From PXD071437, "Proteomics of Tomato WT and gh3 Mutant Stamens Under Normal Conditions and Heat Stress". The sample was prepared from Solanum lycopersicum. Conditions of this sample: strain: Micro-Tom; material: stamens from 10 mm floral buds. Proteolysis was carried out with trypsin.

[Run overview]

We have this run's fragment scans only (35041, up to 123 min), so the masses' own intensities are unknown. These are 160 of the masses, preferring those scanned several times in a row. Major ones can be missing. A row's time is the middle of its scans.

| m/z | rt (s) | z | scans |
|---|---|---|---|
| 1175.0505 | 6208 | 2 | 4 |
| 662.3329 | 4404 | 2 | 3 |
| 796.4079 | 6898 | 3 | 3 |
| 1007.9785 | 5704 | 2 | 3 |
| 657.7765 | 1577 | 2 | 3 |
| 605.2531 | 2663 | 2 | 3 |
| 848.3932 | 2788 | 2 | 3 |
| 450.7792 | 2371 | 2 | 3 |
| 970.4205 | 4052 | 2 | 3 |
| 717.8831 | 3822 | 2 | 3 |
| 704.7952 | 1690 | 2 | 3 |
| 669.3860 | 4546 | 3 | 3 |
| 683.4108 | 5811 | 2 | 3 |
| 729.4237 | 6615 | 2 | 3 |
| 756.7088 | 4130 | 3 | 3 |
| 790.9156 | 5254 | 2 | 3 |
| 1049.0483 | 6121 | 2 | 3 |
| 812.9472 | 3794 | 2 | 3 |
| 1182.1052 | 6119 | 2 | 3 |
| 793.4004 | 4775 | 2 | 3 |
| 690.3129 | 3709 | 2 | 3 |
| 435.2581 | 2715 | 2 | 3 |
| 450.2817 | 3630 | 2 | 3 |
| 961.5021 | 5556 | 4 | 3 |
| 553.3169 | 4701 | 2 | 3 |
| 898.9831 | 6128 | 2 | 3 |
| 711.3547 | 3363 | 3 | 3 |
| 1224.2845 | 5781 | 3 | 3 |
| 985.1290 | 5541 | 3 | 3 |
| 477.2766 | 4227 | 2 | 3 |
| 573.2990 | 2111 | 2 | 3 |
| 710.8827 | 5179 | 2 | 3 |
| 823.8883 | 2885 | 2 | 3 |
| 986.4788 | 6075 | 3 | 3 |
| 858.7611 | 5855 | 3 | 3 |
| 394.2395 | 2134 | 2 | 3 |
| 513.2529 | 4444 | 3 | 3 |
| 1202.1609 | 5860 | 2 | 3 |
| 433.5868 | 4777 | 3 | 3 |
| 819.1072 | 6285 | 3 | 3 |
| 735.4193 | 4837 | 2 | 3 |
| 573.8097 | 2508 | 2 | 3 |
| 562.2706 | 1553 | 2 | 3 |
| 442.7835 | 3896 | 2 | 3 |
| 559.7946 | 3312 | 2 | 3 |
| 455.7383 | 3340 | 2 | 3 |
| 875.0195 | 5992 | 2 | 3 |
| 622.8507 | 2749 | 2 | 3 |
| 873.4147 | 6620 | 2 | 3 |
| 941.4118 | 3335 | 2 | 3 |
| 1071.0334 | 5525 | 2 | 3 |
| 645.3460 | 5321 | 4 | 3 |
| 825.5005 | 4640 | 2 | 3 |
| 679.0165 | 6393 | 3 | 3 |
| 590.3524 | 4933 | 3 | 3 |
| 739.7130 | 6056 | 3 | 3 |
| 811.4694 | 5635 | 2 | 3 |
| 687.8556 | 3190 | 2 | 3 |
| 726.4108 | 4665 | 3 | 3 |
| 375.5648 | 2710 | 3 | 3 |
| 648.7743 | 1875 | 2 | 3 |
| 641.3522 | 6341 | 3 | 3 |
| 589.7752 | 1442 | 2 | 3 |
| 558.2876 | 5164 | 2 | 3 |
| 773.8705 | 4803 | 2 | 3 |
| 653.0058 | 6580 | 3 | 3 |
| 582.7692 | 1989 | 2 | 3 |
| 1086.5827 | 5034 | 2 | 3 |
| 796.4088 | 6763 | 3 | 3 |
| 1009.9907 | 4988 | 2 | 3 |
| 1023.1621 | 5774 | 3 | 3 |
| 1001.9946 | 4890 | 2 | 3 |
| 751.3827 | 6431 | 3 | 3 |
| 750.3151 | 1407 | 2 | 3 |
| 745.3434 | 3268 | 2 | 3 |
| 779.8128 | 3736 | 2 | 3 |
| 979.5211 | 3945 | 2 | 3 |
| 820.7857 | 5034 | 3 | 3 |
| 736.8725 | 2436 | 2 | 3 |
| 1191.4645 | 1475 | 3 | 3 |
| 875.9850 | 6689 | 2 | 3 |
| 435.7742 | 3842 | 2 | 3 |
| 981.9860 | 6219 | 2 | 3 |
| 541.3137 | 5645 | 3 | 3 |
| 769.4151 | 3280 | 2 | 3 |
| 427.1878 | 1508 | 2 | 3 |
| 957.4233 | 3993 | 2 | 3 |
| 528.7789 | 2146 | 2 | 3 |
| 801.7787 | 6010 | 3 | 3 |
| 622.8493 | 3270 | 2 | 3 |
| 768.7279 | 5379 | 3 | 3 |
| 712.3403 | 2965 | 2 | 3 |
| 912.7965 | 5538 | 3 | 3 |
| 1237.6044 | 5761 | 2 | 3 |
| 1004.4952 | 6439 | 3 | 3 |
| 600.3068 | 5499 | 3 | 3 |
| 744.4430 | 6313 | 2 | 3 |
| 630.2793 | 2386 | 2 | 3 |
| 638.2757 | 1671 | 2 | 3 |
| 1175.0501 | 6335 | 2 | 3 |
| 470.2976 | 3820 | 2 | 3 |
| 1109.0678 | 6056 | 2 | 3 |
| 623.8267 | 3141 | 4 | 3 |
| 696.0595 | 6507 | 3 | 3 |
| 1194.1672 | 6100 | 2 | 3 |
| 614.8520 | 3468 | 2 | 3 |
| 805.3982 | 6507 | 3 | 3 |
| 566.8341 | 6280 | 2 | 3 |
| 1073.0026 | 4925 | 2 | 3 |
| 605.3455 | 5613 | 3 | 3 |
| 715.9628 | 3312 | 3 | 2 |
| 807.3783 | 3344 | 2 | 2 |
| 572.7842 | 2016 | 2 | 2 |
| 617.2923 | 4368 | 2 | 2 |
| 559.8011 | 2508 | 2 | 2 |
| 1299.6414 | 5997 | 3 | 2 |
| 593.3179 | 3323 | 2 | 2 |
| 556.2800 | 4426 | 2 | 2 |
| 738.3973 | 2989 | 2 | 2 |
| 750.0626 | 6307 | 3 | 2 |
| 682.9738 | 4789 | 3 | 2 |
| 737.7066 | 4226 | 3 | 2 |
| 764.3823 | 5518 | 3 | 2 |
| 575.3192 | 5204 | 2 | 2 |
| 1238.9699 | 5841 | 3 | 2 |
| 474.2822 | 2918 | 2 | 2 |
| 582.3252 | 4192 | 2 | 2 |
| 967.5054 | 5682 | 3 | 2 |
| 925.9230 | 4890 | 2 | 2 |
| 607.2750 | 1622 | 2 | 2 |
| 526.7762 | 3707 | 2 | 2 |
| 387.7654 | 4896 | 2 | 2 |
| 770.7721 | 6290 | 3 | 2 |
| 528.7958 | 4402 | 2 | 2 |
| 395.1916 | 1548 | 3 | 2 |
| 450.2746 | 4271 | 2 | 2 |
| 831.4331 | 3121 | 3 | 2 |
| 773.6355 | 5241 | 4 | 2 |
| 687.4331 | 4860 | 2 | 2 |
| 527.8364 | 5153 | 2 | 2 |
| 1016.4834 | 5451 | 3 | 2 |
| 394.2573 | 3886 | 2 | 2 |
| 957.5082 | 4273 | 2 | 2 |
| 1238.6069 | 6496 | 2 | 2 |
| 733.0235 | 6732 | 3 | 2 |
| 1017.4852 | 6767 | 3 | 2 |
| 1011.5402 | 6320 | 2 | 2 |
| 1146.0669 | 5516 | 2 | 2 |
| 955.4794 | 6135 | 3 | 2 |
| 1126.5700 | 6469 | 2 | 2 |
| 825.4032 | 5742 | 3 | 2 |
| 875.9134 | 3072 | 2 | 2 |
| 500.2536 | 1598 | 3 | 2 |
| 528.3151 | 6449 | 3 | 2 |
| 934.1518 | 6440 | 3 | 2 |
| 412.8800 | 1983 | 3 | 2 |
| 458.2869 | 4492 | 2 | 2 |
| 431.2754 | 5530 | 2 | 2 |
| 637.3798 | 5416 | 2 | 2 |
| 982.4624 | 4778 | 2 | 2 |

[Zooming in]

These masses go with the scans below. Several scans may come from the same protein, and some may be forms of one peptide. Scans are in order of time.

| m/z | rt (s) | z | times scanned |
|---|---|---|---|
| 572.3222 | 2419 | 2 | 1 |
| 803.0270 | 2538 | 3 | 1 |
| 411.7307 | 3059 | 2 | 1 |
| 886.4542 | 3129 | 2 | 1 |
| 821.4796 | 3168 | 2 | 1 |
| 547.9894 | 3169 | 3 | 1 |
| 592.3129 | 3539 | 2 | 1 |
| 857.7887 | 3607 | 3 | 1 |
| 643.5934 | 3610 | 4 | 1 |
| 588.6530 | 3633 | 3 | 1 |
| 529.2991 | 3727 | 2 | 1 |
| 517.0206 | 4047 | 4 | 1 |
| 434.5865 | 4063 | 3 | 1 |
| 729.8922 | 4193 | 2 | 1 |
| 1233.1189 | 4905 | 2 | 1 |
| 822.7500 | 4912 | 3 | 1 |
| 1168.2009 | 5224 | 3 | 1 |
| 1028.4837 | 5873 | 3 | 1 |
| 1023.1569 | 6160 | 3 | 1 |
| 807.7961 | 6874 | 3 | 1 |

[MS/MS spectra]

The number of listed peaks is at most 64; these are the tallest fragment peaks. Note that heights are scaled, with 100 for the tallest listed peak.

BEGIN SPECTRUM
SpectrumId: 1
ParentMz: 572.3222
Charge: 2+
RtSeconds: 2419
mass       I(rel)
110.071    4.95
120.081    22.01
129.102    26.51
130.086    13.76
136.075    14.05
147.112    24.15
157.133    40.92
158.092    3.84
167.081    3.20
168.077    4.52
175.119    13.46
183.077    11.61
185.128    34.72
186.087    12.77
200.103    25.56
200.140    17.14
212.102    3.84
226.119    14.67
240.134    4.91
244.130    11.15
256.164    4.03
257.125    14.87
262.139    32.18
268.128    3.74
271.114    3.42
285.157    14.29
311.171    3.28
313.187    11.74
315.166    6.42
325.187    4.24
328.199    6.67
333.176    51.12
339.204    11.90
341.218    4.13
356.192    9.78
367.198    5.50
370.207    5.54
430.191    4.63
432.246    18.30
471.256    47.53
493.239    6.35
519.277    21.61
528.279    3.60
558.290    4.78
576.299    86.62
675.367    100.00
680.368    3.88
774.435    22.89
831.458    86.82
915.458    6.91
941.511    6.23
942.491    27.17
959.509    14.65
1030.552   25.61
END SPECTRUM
Call: IAQGVVGSVADK
Estimated confidence: very high, 99%
Source protein: Inosine-5'-monophosphate dehydrogenase (LOC101266279, A0A3Q7IKJ5)
Interpreted peaks:
129.102,y1-H2O
130.086,y1-NH3
147.112,y1
157.133,a2
158.092,QG-CO internal
185.128,b2
186.087,QG internal
200.103,AQ internal
244.130,y2-H2O
256.164,GVV internal
257.125,AQG internal
262.139,y2
285.157,QGV internal
313.187,b3
315.166,y3-H2O
333.176,y3
356.192,AQGV internal
370.207,b4
432.246,y4
471.256,y10-H2O++
519.277,y5
558.290,y6-H2O
576.299,y6
675.367,y7
774.435,y8
831.458,y9
941.511,y10-H2O
942.491,y10-NH3
959.509,y10
1030.552,y11

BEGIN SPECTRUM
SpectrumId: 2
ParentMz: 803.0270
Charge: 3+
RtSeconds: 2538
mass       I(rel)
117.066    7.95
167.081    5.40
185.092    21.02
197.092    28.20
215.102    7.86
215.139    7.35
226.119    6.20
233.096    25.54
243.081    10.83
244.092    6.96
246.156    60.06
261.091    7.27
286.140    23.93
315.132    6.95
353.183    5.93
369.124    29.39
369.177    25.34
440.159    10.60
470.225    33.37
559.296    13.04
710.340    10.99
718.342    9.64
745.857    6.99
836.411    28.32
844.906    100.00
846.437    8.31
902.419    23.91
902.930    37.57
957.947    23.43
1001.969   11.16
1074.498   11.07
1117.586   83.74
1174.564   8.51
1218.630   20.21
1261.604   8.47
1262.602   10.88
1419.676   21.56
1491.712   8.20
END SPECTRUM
Call: EMGSAQDPTASASQAEKEEVDAR
Estimated confidence: very high, 99%
Source protein: RRM domain-containing protein (LOC101247002, A0A3Q7FP25)
Interpreted peaks:
215.102,VD internal
233.096,a2
243.081,b2-H2O
244.092,QD internal
246.156,y2
261.091,b2
286.140,VDA internal
315.132,AQD internal
710.340,y13++
718.342,y6
745.857,y14++
844.906,y16++
846.437,y7
902.419,y17++
957.947,y18-NH3++
1001.969,y19++
1174.564,y10
1261.604,y11
1262.602,y11 isotope
1419.676,y13

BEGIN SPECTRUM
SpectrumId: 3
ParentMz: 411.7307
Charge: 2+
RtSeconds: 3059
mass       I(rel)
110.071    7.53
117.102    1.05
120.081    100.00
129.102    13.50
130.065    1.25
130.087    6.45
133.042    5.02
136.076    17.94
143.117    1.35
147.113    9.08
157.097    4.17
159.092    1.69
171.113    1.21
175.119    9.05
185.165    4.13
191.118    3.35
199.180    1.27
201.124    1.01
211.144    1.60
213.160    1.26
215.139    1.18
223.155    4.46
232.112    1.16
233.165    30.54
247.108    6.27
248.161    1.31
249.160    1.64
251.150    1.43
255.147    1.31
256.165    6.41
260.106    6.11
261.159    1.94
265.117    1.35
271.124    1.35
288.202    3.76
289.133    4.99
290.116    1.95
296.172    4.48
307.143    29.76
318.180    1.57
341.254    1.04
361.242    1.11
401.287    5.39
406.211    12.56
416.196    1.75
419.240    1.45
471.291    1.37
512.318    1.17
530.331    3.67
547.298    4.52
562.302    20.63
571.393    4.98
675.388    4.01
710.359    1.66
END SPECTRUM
Call: FLGVVC(+57.02)K
Estimated confidence: very high, 99%
Source protein: Inosine-5'-monophosphate dehydrogenase (LOC101266279, A0A3Q7IKJ5)
Interpreted peaks:
120.081,immonium F
129.102,y1-H2O
130.087,y1-NH3
133.042,immonium C(cam)
143.117,LG-CO internal
147.113,y1
157.097,GV internal
171.113,LG internal
232.112,VC(+57.02)-CO internal
233.165,a2
256.165,GVV internal
260.106,VC(+57.02) internal
261.159,b2
289.133,y2-H2O
290.116,y2-NH3
307.143,y2
318.180,b3
406.211,y3
416.196,GVVC(+57.02) internal
562.302,y5
675.388,y6

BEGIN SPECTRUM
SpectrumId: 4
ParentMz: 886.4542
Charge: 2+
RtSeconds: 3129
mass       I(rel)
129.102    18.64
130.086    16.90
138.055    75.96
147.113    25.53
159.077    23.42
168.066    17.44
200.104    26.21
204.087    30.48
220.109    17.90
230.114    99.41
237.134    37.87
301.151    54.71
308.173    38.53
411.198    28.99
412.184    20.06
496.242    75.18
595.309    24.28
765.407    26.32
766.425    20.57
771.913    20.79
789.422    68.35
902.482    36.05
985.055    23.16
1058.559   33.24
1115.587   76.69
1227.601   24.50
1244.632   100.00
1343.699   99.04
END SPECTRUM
Call: TGAAQVEGGVHGLVGYEK
Estimated confidence: very high, 99%
Source protein: Inosine-5'-monophosphate dehydrogenase (LOC101266279, A0A3Q7IKJ5)
Interpreted peaks:
129.102,y1-H2O
130.086,y1-NH3
147.113,y1
159.077,b2
200.104,AQ internal
230.114,b3
237.134,VH internal
301.151,b4
308.173,HGL internal
411.198,b5-H2O
412.184,b5-NH3
496.242,y4
595.309,y5
765.407,y7
902.482,y8
1058.559,y10
1115.587,y11
1227.601,y12-NH3
1244.632,y12
1343.699,y13

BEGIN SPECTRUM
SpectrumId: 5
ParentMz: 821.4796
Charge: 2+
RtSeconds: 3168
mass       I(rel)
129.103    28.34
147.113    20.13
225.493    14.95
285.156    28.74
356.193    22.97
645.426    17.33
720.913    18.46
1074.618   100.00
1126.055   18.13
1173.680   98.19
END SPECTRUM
Against scan 1, this peptide measures about 498.31 Da heavier. Recurring here: that scan's y1. Moved by the same mass: scan 1's y6 to 1074.618 (y11 here), y7 to 1173.680 (y12 here).
Call: IAQGVVGSVADKGTVLK
Estimated confidence: high, 90%
Source protein: Inosine-5'-monophosphate dehydrogenase (LOC101266279, A0A3Q7IKJ5)
Interpreted peaks:
129.103,y1-H2O
147.113,y1
285.156,QGV internal
356.193,AQGV internal
645.426,y6
720.913,y15-NH3++
1074.618,y11
1173.680,y12

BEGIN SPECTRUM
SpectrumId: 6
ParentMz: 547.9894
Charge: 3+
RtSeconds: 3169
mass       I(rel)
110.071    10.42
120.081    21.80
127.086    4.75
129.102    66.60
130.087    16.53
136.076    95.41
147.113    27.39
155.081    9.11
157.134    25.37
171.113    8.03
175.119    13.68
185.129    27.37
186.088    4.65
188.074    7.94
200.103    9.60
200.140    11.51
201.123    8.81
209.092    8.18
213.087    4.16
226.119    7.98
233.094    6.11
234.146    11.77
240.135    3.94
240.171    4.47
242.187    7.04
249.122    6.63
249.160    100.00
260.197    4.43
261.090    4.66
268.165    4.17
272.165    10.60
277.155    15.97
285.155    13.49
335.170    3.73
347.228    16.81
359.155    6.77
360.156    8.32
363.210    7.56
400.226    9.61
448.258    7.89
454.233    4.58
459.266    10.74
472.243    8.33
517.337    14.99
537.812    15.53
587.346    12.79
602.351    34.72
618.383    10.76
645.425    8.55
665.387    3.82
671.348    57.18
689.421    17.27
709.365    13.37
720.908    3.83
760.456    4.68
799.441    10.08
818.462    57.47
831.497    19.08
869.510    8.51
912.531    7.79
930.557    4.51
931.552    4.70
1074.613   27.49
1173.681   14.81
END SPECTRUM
Same neutral mass as scan 5, in a different charge state and at about the same time. Recurring here: scan 5's y1, y6, y11 and y12.
Call: IAQGVVGSVADKGTVLK
Estimated confidence: very high, 99%
Source protein: Inosine-5'-monophosphate dehydrogenase (LOC101266279, A0A3Q7IKJ5)
Interpreted peaks:
129.102,y1-H2O
130.087,y1-NH3
147.113,y1
157.134,a2
185.129,b2
242.187,y2-H2O
260.197,y2
285.155,QGV internal
517.337,y5
537.812,y11++
587.346,y12++
645.425,y6
665.387,y14++
720.908,y15-NH3++
760.456,y7
831.497,y8
930.557,y9
931.552,y9 isotope
1074.613,y11
1173.681,y12

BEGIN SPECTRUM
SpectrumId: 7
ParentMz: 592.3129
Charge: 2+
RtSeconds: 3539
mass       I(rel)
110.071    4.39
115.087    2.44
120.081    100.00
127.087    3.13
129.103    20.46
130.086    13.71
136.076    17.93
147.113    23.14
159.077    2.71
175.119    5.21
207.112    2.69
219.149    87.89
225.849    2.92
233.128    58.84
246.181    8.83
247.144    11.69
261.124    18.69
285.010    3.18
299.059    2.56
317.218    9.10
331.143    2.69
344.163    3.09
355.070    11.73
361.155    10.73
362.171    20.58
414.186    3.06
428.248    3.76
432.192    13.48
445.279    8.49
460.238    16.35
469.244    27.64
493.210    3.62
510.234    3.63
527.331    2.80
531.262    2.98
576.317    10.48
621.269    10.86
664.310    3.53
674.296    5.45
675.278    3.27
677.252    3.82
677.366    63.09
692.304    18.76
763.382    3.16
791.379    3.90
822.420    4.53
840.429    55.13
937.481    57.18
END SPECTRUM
Call: FVPYTMQAVK
Estimated confidence: very high, 99%
Source protein: Inosine-5'-monophosphate dehydrogenase (LOC101266279, A0A3Q7IKJ5)
Interpreted peaks:
120.081,immonium F
129.103,y1-H2O
130.086,y1-NH3
136.076,immonium Y
147.113,y1
219.149,a2
233.128,PY-CO internal
246.181,y2
247.144,b2
261.124,PY internal
317.218,y3
331.143,MQA internal
344.163,PYT-H2O internal
361.155,TMQ internal
362.171,PYT internal
428.248,y4-NH3
432.192,TMQA internal
445.279,y4
460.238,y8-H2O++
469.244,y8++
493.210,PYTM internal
576.317,y5
621.269,PYTMQ internal
677.366,y6
692.304,PYTMQA internal
822.420,y7-H2O
840.429,y7
937.481,y8

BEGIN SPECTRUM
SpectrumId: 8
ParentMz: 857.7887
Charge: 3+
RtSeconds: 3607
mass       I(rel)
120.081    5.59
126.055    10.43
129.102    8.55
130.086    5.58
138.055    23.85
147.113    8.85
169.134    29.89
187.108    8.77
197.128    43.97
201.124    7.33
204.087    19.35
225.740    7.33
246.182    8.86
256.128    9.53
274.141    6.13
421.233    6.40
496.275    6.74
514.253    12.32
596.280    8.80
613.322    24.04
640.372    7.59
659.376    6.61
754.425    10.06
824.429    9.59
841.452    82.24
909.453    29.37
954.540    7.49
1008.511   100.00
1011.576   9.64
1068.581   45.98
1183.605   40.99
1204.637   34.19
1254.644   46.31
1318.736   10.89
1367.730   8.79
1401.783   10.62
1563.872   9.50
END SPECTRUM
Call: VSSIAEQHGVPVIADGGISNSGHIVK
Estimated confidence: very high, 99%
Source protein: Inosine-5'-monophosphate dehydrogenase (LOC101266279, A0A3Q7IKJ5)
Interpreted peaks:
129.102,y1-H2O
130.086,y1-NH3
147.113,y1
169.134,VP-CO internal
187.108,b2
197.128,VP internal
201.124,SI internal
246.182,y2
256.128,b3-H2O
274.141,b3
421.233,y8++
496.275,PVIAD internal
640.372,y6
754.425,y7
824.429,y8-NH3
841.452,y8
909.453,b9
954.540,y9
1008.511,b10
1011.576,y10
1068.581,y11
1183.605,y12
1204.637,b12
1254.644,y13
1367.730,y14
1563.872,y16

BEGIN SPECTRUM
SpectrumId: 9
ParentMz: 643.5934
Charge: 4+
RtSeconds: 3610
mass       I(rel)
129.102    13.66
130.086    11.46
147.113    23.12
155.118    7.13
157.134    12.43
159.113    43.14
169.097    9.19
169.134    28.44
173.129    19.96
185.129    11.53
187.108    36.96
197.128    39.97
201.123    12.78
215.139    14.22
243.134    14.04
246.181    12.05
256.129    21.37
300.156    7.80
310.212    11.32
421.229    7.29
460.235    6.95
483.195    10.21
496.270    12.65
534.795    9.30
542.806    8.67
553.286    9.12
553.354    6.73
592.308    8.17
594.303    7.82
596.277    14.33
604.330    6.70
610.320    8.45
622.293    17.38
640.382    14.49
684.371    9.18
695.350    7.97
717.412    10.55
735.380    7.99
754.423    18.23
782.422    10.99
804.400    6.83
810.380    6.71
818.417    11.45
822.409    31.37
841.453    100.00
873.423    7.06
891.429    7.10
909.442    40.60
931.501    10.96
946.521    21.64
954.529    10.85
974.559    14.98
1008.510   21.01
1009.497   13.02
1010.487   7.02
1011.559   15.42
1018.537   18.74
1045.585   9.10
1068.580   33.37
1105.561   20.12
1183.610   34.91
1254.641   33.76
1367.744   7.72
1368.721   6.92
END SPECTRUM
The same neutral mass as scan 8, in a different charge state and at about the same time. Shared peaks include scan 8's y8, y8++, y9, y10, y11, y12, y13 and y14.
Call: VSSIAEQHGVPVIADGGISNSGHIVK
Estimated confidence: very high, 99%
Source protein: Inosine-5'-monophosphate dehydrogenase (LOC101266279, A0A3Q7IKJ5)
Interpreted peaks:
129.102,y1-H2O
130.086,y1-NH3
147.113,y1
157.134,IA-CO internal
159.113,a2
169.097,b2-H2O
169.134,VP-CO internal
173.129,SI-CO internal
185.129,IA internal
187.108,b2
197.128,VP internal
201.123,SI internal
246.181,y2
256.129,b3-H2O
300.156,IAD internal
310.212,PVI internal
421.229,y8++
534.795,y11++
553.286,b11++
553.354,y5
592.308,y12++
594.303,b12-NH3++
640.382,y6
684.371,y14++
754.423,y7
782.422,y16++
841.453,y8
891.429,b9-H2O
909.442,b9
954.529,y9
1008.510,b10
1011.559,y10
1068.580,y11
1105.561,b11
1183.610,y12
1254.641,y13
1367.744,y14

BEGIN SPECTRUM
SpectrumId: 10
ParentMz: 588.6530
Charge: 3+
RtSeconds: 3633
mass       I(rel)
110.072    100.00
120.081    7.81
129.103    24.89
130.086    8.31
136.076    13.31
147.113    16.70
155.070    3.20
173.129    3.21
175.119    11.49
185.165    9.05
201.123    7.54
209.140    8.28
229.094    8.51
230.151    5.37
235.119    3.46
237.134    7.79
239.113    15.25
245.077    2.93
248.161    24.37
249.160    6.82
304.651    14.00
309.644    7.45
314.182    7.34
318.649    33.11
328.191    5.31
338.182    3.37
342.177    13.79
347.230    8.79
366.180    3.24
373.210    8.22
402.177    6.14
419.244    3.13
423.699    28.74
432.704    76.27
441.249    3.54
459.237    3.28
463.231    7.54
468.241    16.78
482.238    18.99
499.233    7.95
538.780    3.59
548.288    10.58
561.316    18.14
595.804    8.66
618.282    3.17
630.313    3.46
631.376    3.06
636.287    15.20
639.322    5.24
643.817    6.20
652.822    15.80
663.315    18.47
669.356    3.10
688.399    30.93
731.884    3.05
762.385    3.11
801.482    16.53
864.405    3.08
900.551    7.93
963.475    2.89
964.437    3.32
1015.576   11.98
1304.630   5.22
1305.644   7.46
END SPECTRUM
Call: HTYPHLDVIGGNIVTK
Estimated confidence: very high, 99%
Source protein: Inosine-5'-monophosphate dehydrogenase (LOC101266279, A0A3Q7IKJ5)
Interpreted peaks:
110.072,immonium H
129.103,y1-H2O
130.086,y1-NH3
136.076,immonium Y
147.113,y1
173.129,VT-CO internal
201.123,VT internal
229.094,GGN internal
230.151,y2-H2O
235.119,PH internal
239.113,b2
248.161,y2
309.644,b5-H2O++
318.649,b5++
342.177,IGGN internal
347.230,y3
366.180,HLD internal
402.177,b3
423.699,b7-H2O++
432.704,b7++
463.231,PHLD internal
482.238,b8++
499.233,b4
538.780,b9++
595.804,b11++
618.282,b5-H2O
631.376,y6
636.287,b5
643.817,b12-H2O++
652.822,b12++
688.399,y7
801.482,y8
864.405,b7
900.551,y9
963.475,b8
1015.576,y10
1304.630,b12
1305.644,b12 isotope

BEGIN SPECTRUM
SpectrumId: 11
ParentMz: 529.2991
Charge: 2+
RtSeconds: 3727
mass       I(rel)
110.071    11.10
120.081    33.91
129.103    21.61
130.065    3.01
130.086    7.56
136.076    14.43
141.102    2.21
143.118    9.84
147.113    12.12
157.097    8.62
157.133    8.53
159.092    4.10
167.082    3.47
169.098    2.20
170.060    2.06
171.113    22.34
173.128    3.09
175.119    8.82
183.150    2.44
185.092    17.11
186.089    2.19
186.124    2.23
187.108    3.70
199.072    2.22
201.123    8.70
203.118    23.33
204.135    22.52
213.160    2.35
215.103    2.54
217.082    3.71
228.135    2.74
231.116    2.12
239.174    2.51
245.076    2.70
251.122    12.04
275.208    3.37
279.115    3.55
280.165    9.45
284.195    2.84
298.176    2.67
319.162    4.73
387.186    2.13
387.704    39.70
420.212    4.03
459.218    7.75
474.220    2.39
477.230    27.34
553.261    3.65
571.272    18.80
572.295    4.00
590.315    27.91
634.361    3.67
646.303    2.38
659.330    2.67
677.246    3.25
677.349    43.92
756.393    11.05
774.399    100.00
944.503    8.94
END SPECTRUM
Call: LGLPSLGTDGK
Estimated confidence: very high, 99%
Source protein: Inosine-5'-monophosphate dehydrogenase (LOC101266279, A0A3Q7IKJ5)
Interpreted peaks:
129.103,y1-H2O
130.086,y1-NH3
143.118,a2
147.113,y1
157.097,PS-CO internal
167.082,PS-H2O internal
171.113,b2
173.128,SL-CO internal
185.092,PS internal
186.124,y2-H2O
187.108,y2-NH3
199.072,TD-H2O internal
201.123,SL internal
204.135,y2
217.082,TD internal
280.165,LPS-H2O internal
284.195,b3
298.176,LPS internal
319.162,y3
387.186,LGTD internal
387.704,y8++
420.212,y4
459.218,y5-H2O
477.230,y5
571.272,PSLGTD internal
590.315,y6
659.330,y7-H2O
677.349,y7
756.393,y8-H2O
774.399,y8
944.503,y10

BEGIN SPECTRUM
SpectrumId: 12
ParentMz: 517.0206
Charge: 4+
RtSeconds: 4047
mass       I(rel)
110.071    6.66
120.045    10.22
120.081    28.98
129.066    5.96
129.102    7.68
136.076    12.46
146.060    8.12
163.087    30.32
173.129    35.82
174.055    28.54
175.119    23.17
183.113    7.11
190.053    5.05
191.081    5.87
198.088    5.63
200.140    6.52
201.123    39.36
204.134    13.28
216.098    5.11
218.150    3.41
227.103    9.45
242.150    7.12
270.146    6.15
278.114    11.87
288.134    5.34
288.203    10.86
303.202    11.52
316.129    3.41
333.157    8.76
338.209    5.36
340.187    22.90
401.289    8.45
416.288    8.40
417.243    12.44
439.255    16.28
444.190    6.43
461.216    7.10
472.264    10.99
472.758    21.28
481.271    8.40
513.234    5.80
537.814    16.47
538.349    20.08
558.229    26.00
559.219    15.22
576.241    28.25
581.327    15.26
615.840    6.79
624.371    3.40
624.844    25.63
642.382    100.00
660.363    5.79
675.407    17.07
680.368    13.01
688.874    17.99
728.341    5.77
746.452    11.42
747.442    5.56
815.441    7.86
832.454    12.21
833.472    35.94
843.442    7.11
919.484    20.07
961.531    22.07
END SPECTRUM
Call: QGFQDLGASSLQSAHHLLR
Estimated confidence: very high, 99%
Source protein: Inosine-5'-monophosphate dehydrogenase (LOC101266279, A0A3Q7IKJ5)
Interpreted peaks:
110.071,immonium H
120.081,immonium F
129.066,GA internal
173.129,SL-CO internal
175.119,y1
183.113,SL-H2O internal
198.088,QS-H2O internal
201.123,SL internal
216.098,QS internal
242.150,LQ internal
288.203,y2
316.129,b3-NH3
333.157,b3
338.209,y5++
401.289,y3
417.243,y7++
444.190,b4-NH3
461.216,b4
472.264,y8-H2O++
472.758,y8-NH3++
481.271,y8++
537.814,y9++
538.349,y4
558.229,b5-H2O
559.219,b5-NH3
576.241,b5
581.327,y10++
615.840,y11-H2O++
624.844,y11++
660.363,y12++
675.407,y5
680.368,y13-NH3++
688.874,y13++
728.341,b7-H2O
746.452,y6
833.472,y7
961.531,y8

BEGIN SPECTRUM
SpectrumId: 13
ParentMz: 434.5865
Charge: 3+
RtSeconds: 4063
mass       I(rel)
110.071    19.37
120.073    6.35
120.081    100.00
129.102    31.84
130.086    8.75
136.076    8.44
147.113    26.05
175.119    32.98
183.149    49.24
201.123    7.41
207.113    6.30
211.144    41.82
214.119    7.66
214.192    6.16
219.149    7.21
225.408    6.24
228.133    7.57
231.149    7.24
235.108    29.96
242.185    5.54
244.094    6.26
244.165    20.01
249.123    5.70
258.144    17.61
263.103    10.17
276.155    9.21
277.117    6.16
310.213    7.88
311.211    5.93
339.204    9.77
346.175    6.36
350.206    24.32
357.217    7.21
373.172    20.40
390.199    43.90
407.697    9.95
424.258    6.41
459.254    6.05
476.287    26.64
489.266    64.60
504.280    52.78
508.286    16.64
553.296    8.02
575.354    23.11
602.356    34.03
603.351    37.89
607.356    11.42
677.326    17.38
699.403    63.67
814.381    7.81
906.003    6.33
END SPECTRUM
Call: KLDFVPLVNEK
Estimated confidence: very high, 99%
Source protein: Inosine-5'-monophosphate dehydrogenase (LOC101266279, A0A3Q7IKJ5)
Interpreted peaks:
120.081,immonium F
129.102,y1-H2O
130.086,y1-NH3
147.113,y1
183.149,PL-CO internal
211.144,PL internal
214.119,VN internal
214.192,a2
235.108,DF-CO internal
242.185,b2
244.094,NE internal
258.144,y2-H2O
263.103,DF internal
276.155,y2
310.213,VPL internal
339.204,b3-H2O
350.206,y6++
357.217,b3
373.172,y3-NH3
390.199,y3
424.258,PLVN internal
476.287,a4
489.266,y4
504.280,b4
553.296,PLVNE internal
575.354,a5
602.356,y5
603.351,b5
699.403,y6

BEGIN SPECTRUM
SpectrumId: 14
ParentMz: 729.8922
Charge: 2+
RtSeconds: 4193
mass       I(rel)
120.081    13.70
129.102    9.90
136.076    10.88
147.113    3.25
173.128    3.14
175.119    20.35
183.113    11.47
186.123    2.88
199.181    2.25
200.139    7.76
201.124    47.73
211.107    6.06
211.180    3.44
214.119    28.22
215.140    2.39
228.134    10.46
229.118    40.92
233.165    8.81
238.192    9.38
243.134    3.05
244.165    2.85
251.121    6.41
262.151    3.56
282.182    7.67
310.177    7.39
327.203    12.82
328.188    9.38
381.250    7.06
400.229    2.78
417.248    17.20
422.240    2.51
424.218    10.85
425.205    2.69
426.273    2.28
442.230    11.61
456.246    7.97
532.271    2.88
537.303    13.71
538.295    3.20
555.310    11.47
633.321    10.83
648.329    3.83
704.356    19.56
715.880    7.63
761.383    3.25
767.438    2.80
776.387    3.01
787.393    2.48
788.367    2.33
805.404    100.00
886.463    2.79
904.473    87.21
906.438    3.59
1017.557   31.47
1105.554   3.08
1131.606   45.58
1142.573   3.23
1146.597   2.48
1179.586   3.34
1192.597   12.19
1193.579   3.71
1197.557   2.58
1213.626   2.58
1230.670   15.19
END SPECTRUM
Call: EVVNLVTATDLER
Estimated confidence: very high, 99%
Source protein: Inosine-5'-monophosphate dehydrogenase (LOC101266279, A0A3Q7IKJ5)
Interpreted peaks:
175.119,y1
186.123,VN-CO internal
200.139,NL-CO internal
201.124,a2
211.107,b2-H2O
214.119,VN internal
215.140,LE-CO internal
228.134,NL internal
229.118,b2
243.134,LE internal
310.177,b3-H2O
327.203,VNL internal
328.188,b3
417.248,y3
424.218,b4-H2O
425.205,b4-NH3
426.273,VVNL internal
442.230,b4
532.271,y4
537.303,b5-H2O
555.310,b5
633.321,y5
704.356,y6
787.393,y7-H2O
805.404,y7
886.463,y8-H2O
904.473,y8
1017.557,y9
1131.606,y10
1230.670,y11

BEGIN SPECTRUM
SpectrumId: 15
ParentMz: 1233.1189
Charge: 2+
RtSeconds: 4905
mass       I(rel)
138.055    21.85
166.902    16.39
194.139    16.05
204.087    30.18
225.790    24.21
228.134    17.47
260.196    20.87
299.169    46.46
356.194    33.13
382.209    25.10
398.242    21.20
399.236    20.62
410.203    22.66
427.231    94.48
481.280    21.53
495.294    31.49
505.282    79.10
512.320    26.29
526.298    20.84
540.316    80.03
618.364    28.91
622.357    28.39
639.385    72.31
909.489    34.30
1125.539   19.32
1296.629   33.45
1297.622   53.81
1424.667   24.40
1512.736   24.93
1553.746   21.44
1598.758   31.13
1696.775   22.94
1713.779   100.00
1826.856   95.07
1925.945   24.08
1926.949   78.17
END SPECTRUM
Call: AGINALVIDSSQGNSEYQINMIK
Estimated confidence: very high, 99%
Source protein: Inosine-5'-monophosphate dehydrogenase (LOC101266279, A0A3Q7IKJ5)
Interpreted peaks:
228.134,IN internal
260.196,y2
356.194,b4
398.242,NALV internal
399.236,a5
410.203,b5-NH3
427.231,b5
505.282,y4
512.320,a6
540.316,b6
618.364,y5
622.357,b7-NH3
639.385,b7
909.489,y7
1296.629,y11
1598.758,y14
1713.779,y15
1826.856,y16
1925.945,y17

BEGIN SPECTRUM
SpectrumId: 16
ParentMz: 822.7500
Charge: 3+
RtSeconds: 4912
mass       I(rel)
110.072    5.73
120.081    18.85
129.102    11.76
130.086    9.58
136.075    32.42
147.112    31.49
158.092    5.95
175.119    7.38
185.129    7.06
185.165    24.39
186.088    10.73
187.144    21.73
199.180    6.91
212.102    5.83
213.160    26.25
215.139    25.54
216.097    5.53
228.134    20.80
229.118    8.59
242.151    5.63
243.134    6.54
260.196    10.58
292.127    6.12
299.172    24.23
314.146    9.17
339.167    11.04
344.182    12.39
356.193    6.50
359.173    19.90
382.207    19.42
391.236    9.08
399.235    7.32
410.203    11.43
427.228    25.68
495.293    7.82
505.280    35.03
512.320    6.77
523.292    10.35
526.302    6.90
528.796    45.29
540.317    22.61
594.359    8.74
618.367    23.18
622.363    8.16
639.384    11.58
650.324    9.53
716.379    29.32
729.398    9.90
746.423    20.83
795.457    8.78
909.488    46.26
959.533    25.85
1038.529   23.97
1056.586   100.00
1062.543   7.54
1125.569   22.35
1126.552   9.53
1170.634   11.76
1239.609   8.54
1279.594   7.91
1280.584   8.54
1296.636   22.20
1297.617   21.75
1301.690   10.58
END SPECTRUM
Call: AGINALVIDSSQGNSEYQINMIK isolated at M+1
Estimated confidence: very high, 98%
Source protein: Inosine-5'-monophosphate dehydrogenase (LOC101266279, A0A3Q7IKJ5)
Interpreted peaks:
129.102,y1-H2O
130.086,y1-NH3
136.075,immonium Y
147.112,y1
158.092,NA-CO internal
185.129,AL internal
185.165,LV-CO internal
186.088,NA internal
213.160,LV internal
216.097,SQ internal
228.134,IN internal
229.118,ID internal
242.151,b3
260.196,y2
292.127,YQ internal
299.172,INA internal
339.167,b4-NH3
356.193,b4
359.173,INM internal
391.236,y3
399.235,a5
410.203,b5-NH3
427.228,b5
505.280,y4
512.320,a6
523.292,b6-NH3
540.317,b6
618.367,y5
622.363,b7-NH3
639.384,b7
729.398,y6-NH3
746.423,y6
909.488,y7
1038.529,y8
1125.569,y9
1239.609,y10
1279.594,y11-NH3
1296.636,y11

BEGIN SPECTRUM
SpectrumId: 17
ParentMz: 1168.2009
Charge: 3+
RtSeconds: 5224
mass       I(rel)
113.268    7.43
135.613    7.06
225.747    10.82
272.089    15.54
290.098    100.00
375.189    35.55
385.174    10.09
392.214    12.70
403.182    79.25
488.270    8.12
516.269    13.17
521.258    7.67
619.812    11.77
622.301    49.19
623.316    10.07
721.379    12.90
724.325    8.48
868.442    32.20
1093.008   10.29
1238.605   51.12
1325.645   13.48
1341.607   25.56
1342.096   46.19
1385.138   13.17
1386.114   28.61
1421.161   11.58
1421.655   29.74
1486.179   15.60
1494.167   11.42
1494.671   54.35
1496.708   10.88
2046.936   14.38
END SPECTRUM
Call: SSDLIFASPSDSIHSADEFGNSPC(+57.02)IFVTESGTK
Estimated confidence: high, 90%
Source protein: Inosine-5'-monophosphate dehydrogenase (LOC101266279, A0A3Q7IKJ5)
Interpreted peaks:
272.089,b3-H2O
290.098,b3
375.189,y4-NH3
385.174,b4-H2O
392.214,y4
403.182,b4
488.270,a5
516.269,b5
521.258,y5
619.812,y11++
622.301,y6
721.379,y7
868.442,y8
1238.605,y11
1325.645,y12
1341.607,y25++
1385.138,y26++
1421.655,y13-H2O
1494.167,y28++
1496.708,y14

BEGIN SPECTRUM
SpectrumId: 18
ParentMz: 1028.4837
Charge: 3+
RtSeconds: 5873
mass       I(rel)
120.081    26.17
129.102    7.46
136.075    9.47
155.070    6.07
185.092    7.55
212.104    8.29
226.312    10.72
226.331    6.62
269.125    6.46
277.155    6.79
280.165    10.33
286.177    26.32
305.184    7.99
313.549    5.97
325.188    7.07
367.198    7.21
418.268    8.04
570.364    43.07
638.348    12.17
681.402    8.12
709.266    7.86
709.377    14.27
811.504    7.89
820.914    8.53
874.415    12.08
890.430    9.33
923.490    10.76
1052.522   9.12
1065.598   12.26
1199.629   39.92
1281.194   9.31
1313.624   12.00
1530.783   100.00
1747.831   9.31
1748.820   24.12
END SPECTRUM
Call: ISDYM(+15.99)NVSPVTLPSSYNFEDVAGYIASK
Estimated confidence: high, 90%
Source protein: Inosine-5'-monophosphate dehydrogenase (LOC101266279, A0A3Q7IKJ5)
Interpreted peaks:
120.081,immonium F
129.102,y1-H2O
136.075,immonium Y
305.184,y3
418.268,y4
638.348,y6
709.377,y7
874.415,y16++
923.490,y9
1052.522,y10
1313.624,y12
1747.831,y16

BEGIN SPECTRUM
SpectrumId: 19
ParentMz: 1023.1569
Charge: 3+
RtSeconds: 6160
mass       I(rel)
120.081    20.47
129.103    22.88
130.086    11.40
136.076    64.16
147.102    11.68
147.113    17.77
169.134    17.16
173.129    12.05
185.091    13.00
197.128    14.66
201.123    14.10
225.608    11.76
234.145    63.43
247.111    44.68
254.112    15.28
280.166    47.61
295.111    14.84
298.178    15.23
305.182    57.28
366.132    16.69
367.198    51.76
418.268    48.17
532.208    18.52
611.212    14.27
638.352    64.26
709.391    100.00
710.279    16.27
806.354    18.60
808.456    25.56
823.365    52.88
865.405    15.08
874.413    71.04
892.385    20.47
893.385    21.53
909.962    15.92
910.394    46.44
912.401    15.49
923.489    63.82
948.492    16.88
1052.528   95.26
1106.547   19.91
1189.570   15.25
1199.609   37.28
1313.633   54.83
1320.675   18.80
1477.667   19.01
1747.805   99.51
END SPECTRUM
Compared with scan 18, the neutral mass is about 15.98 Da lighter. Shared peaks include scan 18's y4, y6, y7, y9, y10, y12, y16 and y16++.
Call: ISDYMNVSPVTLPSSYNFEDVAGYIASK
Estimated confidence: very high, 99%
Source protein: Inosine-5'-monophosphate dehydrogenase (LOC101266279, A0A3Q7IKJ5)
Interpreted peaks:
120.081,immonium F
129.103,y1-H2O
130.086,y1-NH3
136.076,immonium Y
147.113,y1
169.134,PV-CO internal
173.129,a2
185.091,SP internal
197.128,PV internal
201.123,b2
234.145,y2
280.166,PVT-H2O internal
295.111,YM internal
298.178,PVT internal
305.182,y3
366.132,SDY internal
418.268,y4
638.352,y6
709.391,y7
806.354,b7-NH3
808.456,y8
823.365,b7
865.405,y16-H2O++
874.413,y16++
892.385,b8-H2O
893.385,b8-NH3
910.394,b8
923.489,y9
1052.528,y10
1189.570,b11-H2O
1199.609,y11
1313.633,y12
1320.675,b12
1477.667,y27++
1747.805,y16

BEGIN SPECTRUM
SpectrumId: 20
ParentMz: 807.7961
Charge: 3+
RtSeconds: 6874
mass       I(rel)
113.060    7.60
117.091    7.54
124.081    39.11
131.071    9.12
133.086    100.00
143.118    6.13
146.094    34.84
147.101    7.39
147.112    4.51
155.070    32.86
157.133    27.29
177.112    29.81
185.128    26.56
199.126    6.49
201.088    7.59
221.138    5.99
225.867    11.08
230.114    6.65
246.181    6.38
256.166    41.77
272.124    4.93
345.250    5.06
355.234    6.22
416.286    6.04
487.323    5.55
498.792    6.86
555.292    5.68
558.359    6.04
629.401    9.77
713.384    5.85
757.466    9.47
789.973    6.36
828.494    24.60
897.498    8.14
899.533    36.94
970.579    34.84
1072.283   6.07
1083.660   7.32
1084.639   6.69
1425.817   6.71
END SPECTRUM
Call: AIAVAEATAVVAEAAIAAAQAAAAVVK
Estimated confidence: very high, 99%
Source protein: DUF4005 domain-containing protein (LOC101243808, A0A3Q7IPX2)
Interpreted peaks:
147.112,y1
157.133,a2
185.128,b2
201.088,AE internal
246.181,y2
256.166,b3
272.124,AEA internal
345.250,y3
355.234,b4
416.286,y4
487.323,y5
558.359,y6
629.401,y7
757.466,y8
828.494,y9
897.498,b10
899.533,y10
970.579,y11
1083.660,y12
1425.817,y16

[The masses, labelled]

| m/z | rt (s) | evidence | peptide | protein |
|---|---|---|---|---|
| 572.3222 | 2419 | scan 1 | IAQGVVGSVADK | Inosine-5'-monophosphate dehydrogenase (A0A3Q7IKJ5) |
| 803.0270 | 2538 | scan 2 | EMGSAQDPTASASQAEKEEVDAR | RRM domain-containing protein (A0A3Q7FP25) |
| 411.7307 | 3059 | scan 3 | FLGVVC(+57.02)K | Inosine-5'-monophosphate dehydrogenase (A0A3Q7IKJ5) |
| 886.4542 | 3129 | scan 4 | TGAAQVEGGVHGLVGYEK | Inosine-5'-monophosphate dehydrogenase (A0A3Q7IKJ5) |
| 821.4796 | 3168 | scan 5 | IAQGVVGSVADKGTVLK | Inosine-5'-monophosphate dehydrogenase (A0A3Q7IKJ5) |
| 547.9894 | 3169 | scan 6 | IAQGVVGSVADKGTVLK | Inosine-5'-monophosphate dehydrogenase (A0A3Q7IKJ5) |
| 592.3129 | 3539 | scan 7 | FVPYTMQAVK | Inosine-5'-monophosphate dehydrogenase (A0A3Q7IKJ5) |
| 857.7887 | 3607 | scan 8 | VSSIAEQHGVPVIADGGISNSGHIVK | Inosine-5'-monophosphate dehydrogenase (A0A3Q7IKJ5) |
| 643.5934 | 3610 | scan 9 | VSSIAEQHGVPVIADGGISNSGHIVK | Inosine-5'-monophosphate dehydrogenase (A0A3Q7IKJ5) |
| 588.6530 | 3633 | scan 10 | HTYPHLDVIGGNIVTK | Inosine-5'-monophosphate dehydrogenase (A0A3Q7IKJ5) |
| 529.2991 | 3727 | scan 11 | LGLPSLGTDGK | Inosine-5'-monophosphate dehydrogenase (A0A3Q7IKJ5) |
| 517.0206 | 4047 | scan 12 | QGFQDLGASSLQSAHHLLR | Inosine-5'-monophosphate dehydrogenase (A0A3Q7IKJ5) |
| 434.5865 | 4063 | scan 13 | KLDFVPLVNEK | Inosine-5'-monophosphate dehydrogenase (A0A3Q7IKJ5) |
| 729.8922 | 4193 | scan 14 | EVVNLVTATDLER | Inosine-5'-monophosphate dehydrogenase (A0A3Q7IKJ5) |
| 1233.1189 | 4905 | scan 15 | AGINALVIDSSQGNSEYQINMIK | Inosine-5'-monophosphate dehydrogenase (A0A3Q7IKJ5) |
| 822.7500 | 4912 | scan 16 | AGINALVIDSSQGNSEYQINMIK isolated at M+1 | Inosine-5'-monophosphate dehydrogenase (A0A3Q7IKJ5) |
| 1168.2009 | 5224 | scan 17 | SSDLIFASPSDSIHSADEFGNSPC(+57.02)IFVTESGTK | Inosine-5'-monophosphate dehydrogenase (A0A3Q7IKJ5) |
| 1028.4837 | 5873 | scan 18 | ISDYM(+15.99)NVSPVTLPSSYNFEDVAGYIASK | Inosine-5'-monophosphate dehydrogenase (A0A3Q7IKJ5) |
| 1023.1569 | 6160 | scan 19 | ISDYMNVSPVTLPSSYNFEDVAGYIASK | Inosine-5'-monophosphate dehydrogenase (A0A3Q7IKJ5) |
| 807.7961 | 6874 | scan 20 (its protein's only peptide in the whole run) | AIAVAEATAVVAEAAIAAAQAAAAVVK | DUF4005 domain-containing protein (A0A3Q7IPX2) (rests on one peptide) |

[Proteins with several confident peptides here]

- Scans 1, 3, 4, 5, 6, 7, 8, 9, 10, 11, 12, 13, 14, 15, 16, 17, 18 and 19: 14 peptides of Inosine-5'-monophosphate dehydrogenase (LOC101266279, A0A3Q7IKJ5). These scans cover residues 103-135, 139-145, 158-196, 199-211, 218-228, 251-273, 277-292, 335-360, 422-467 and 477-494 of its 497 residues.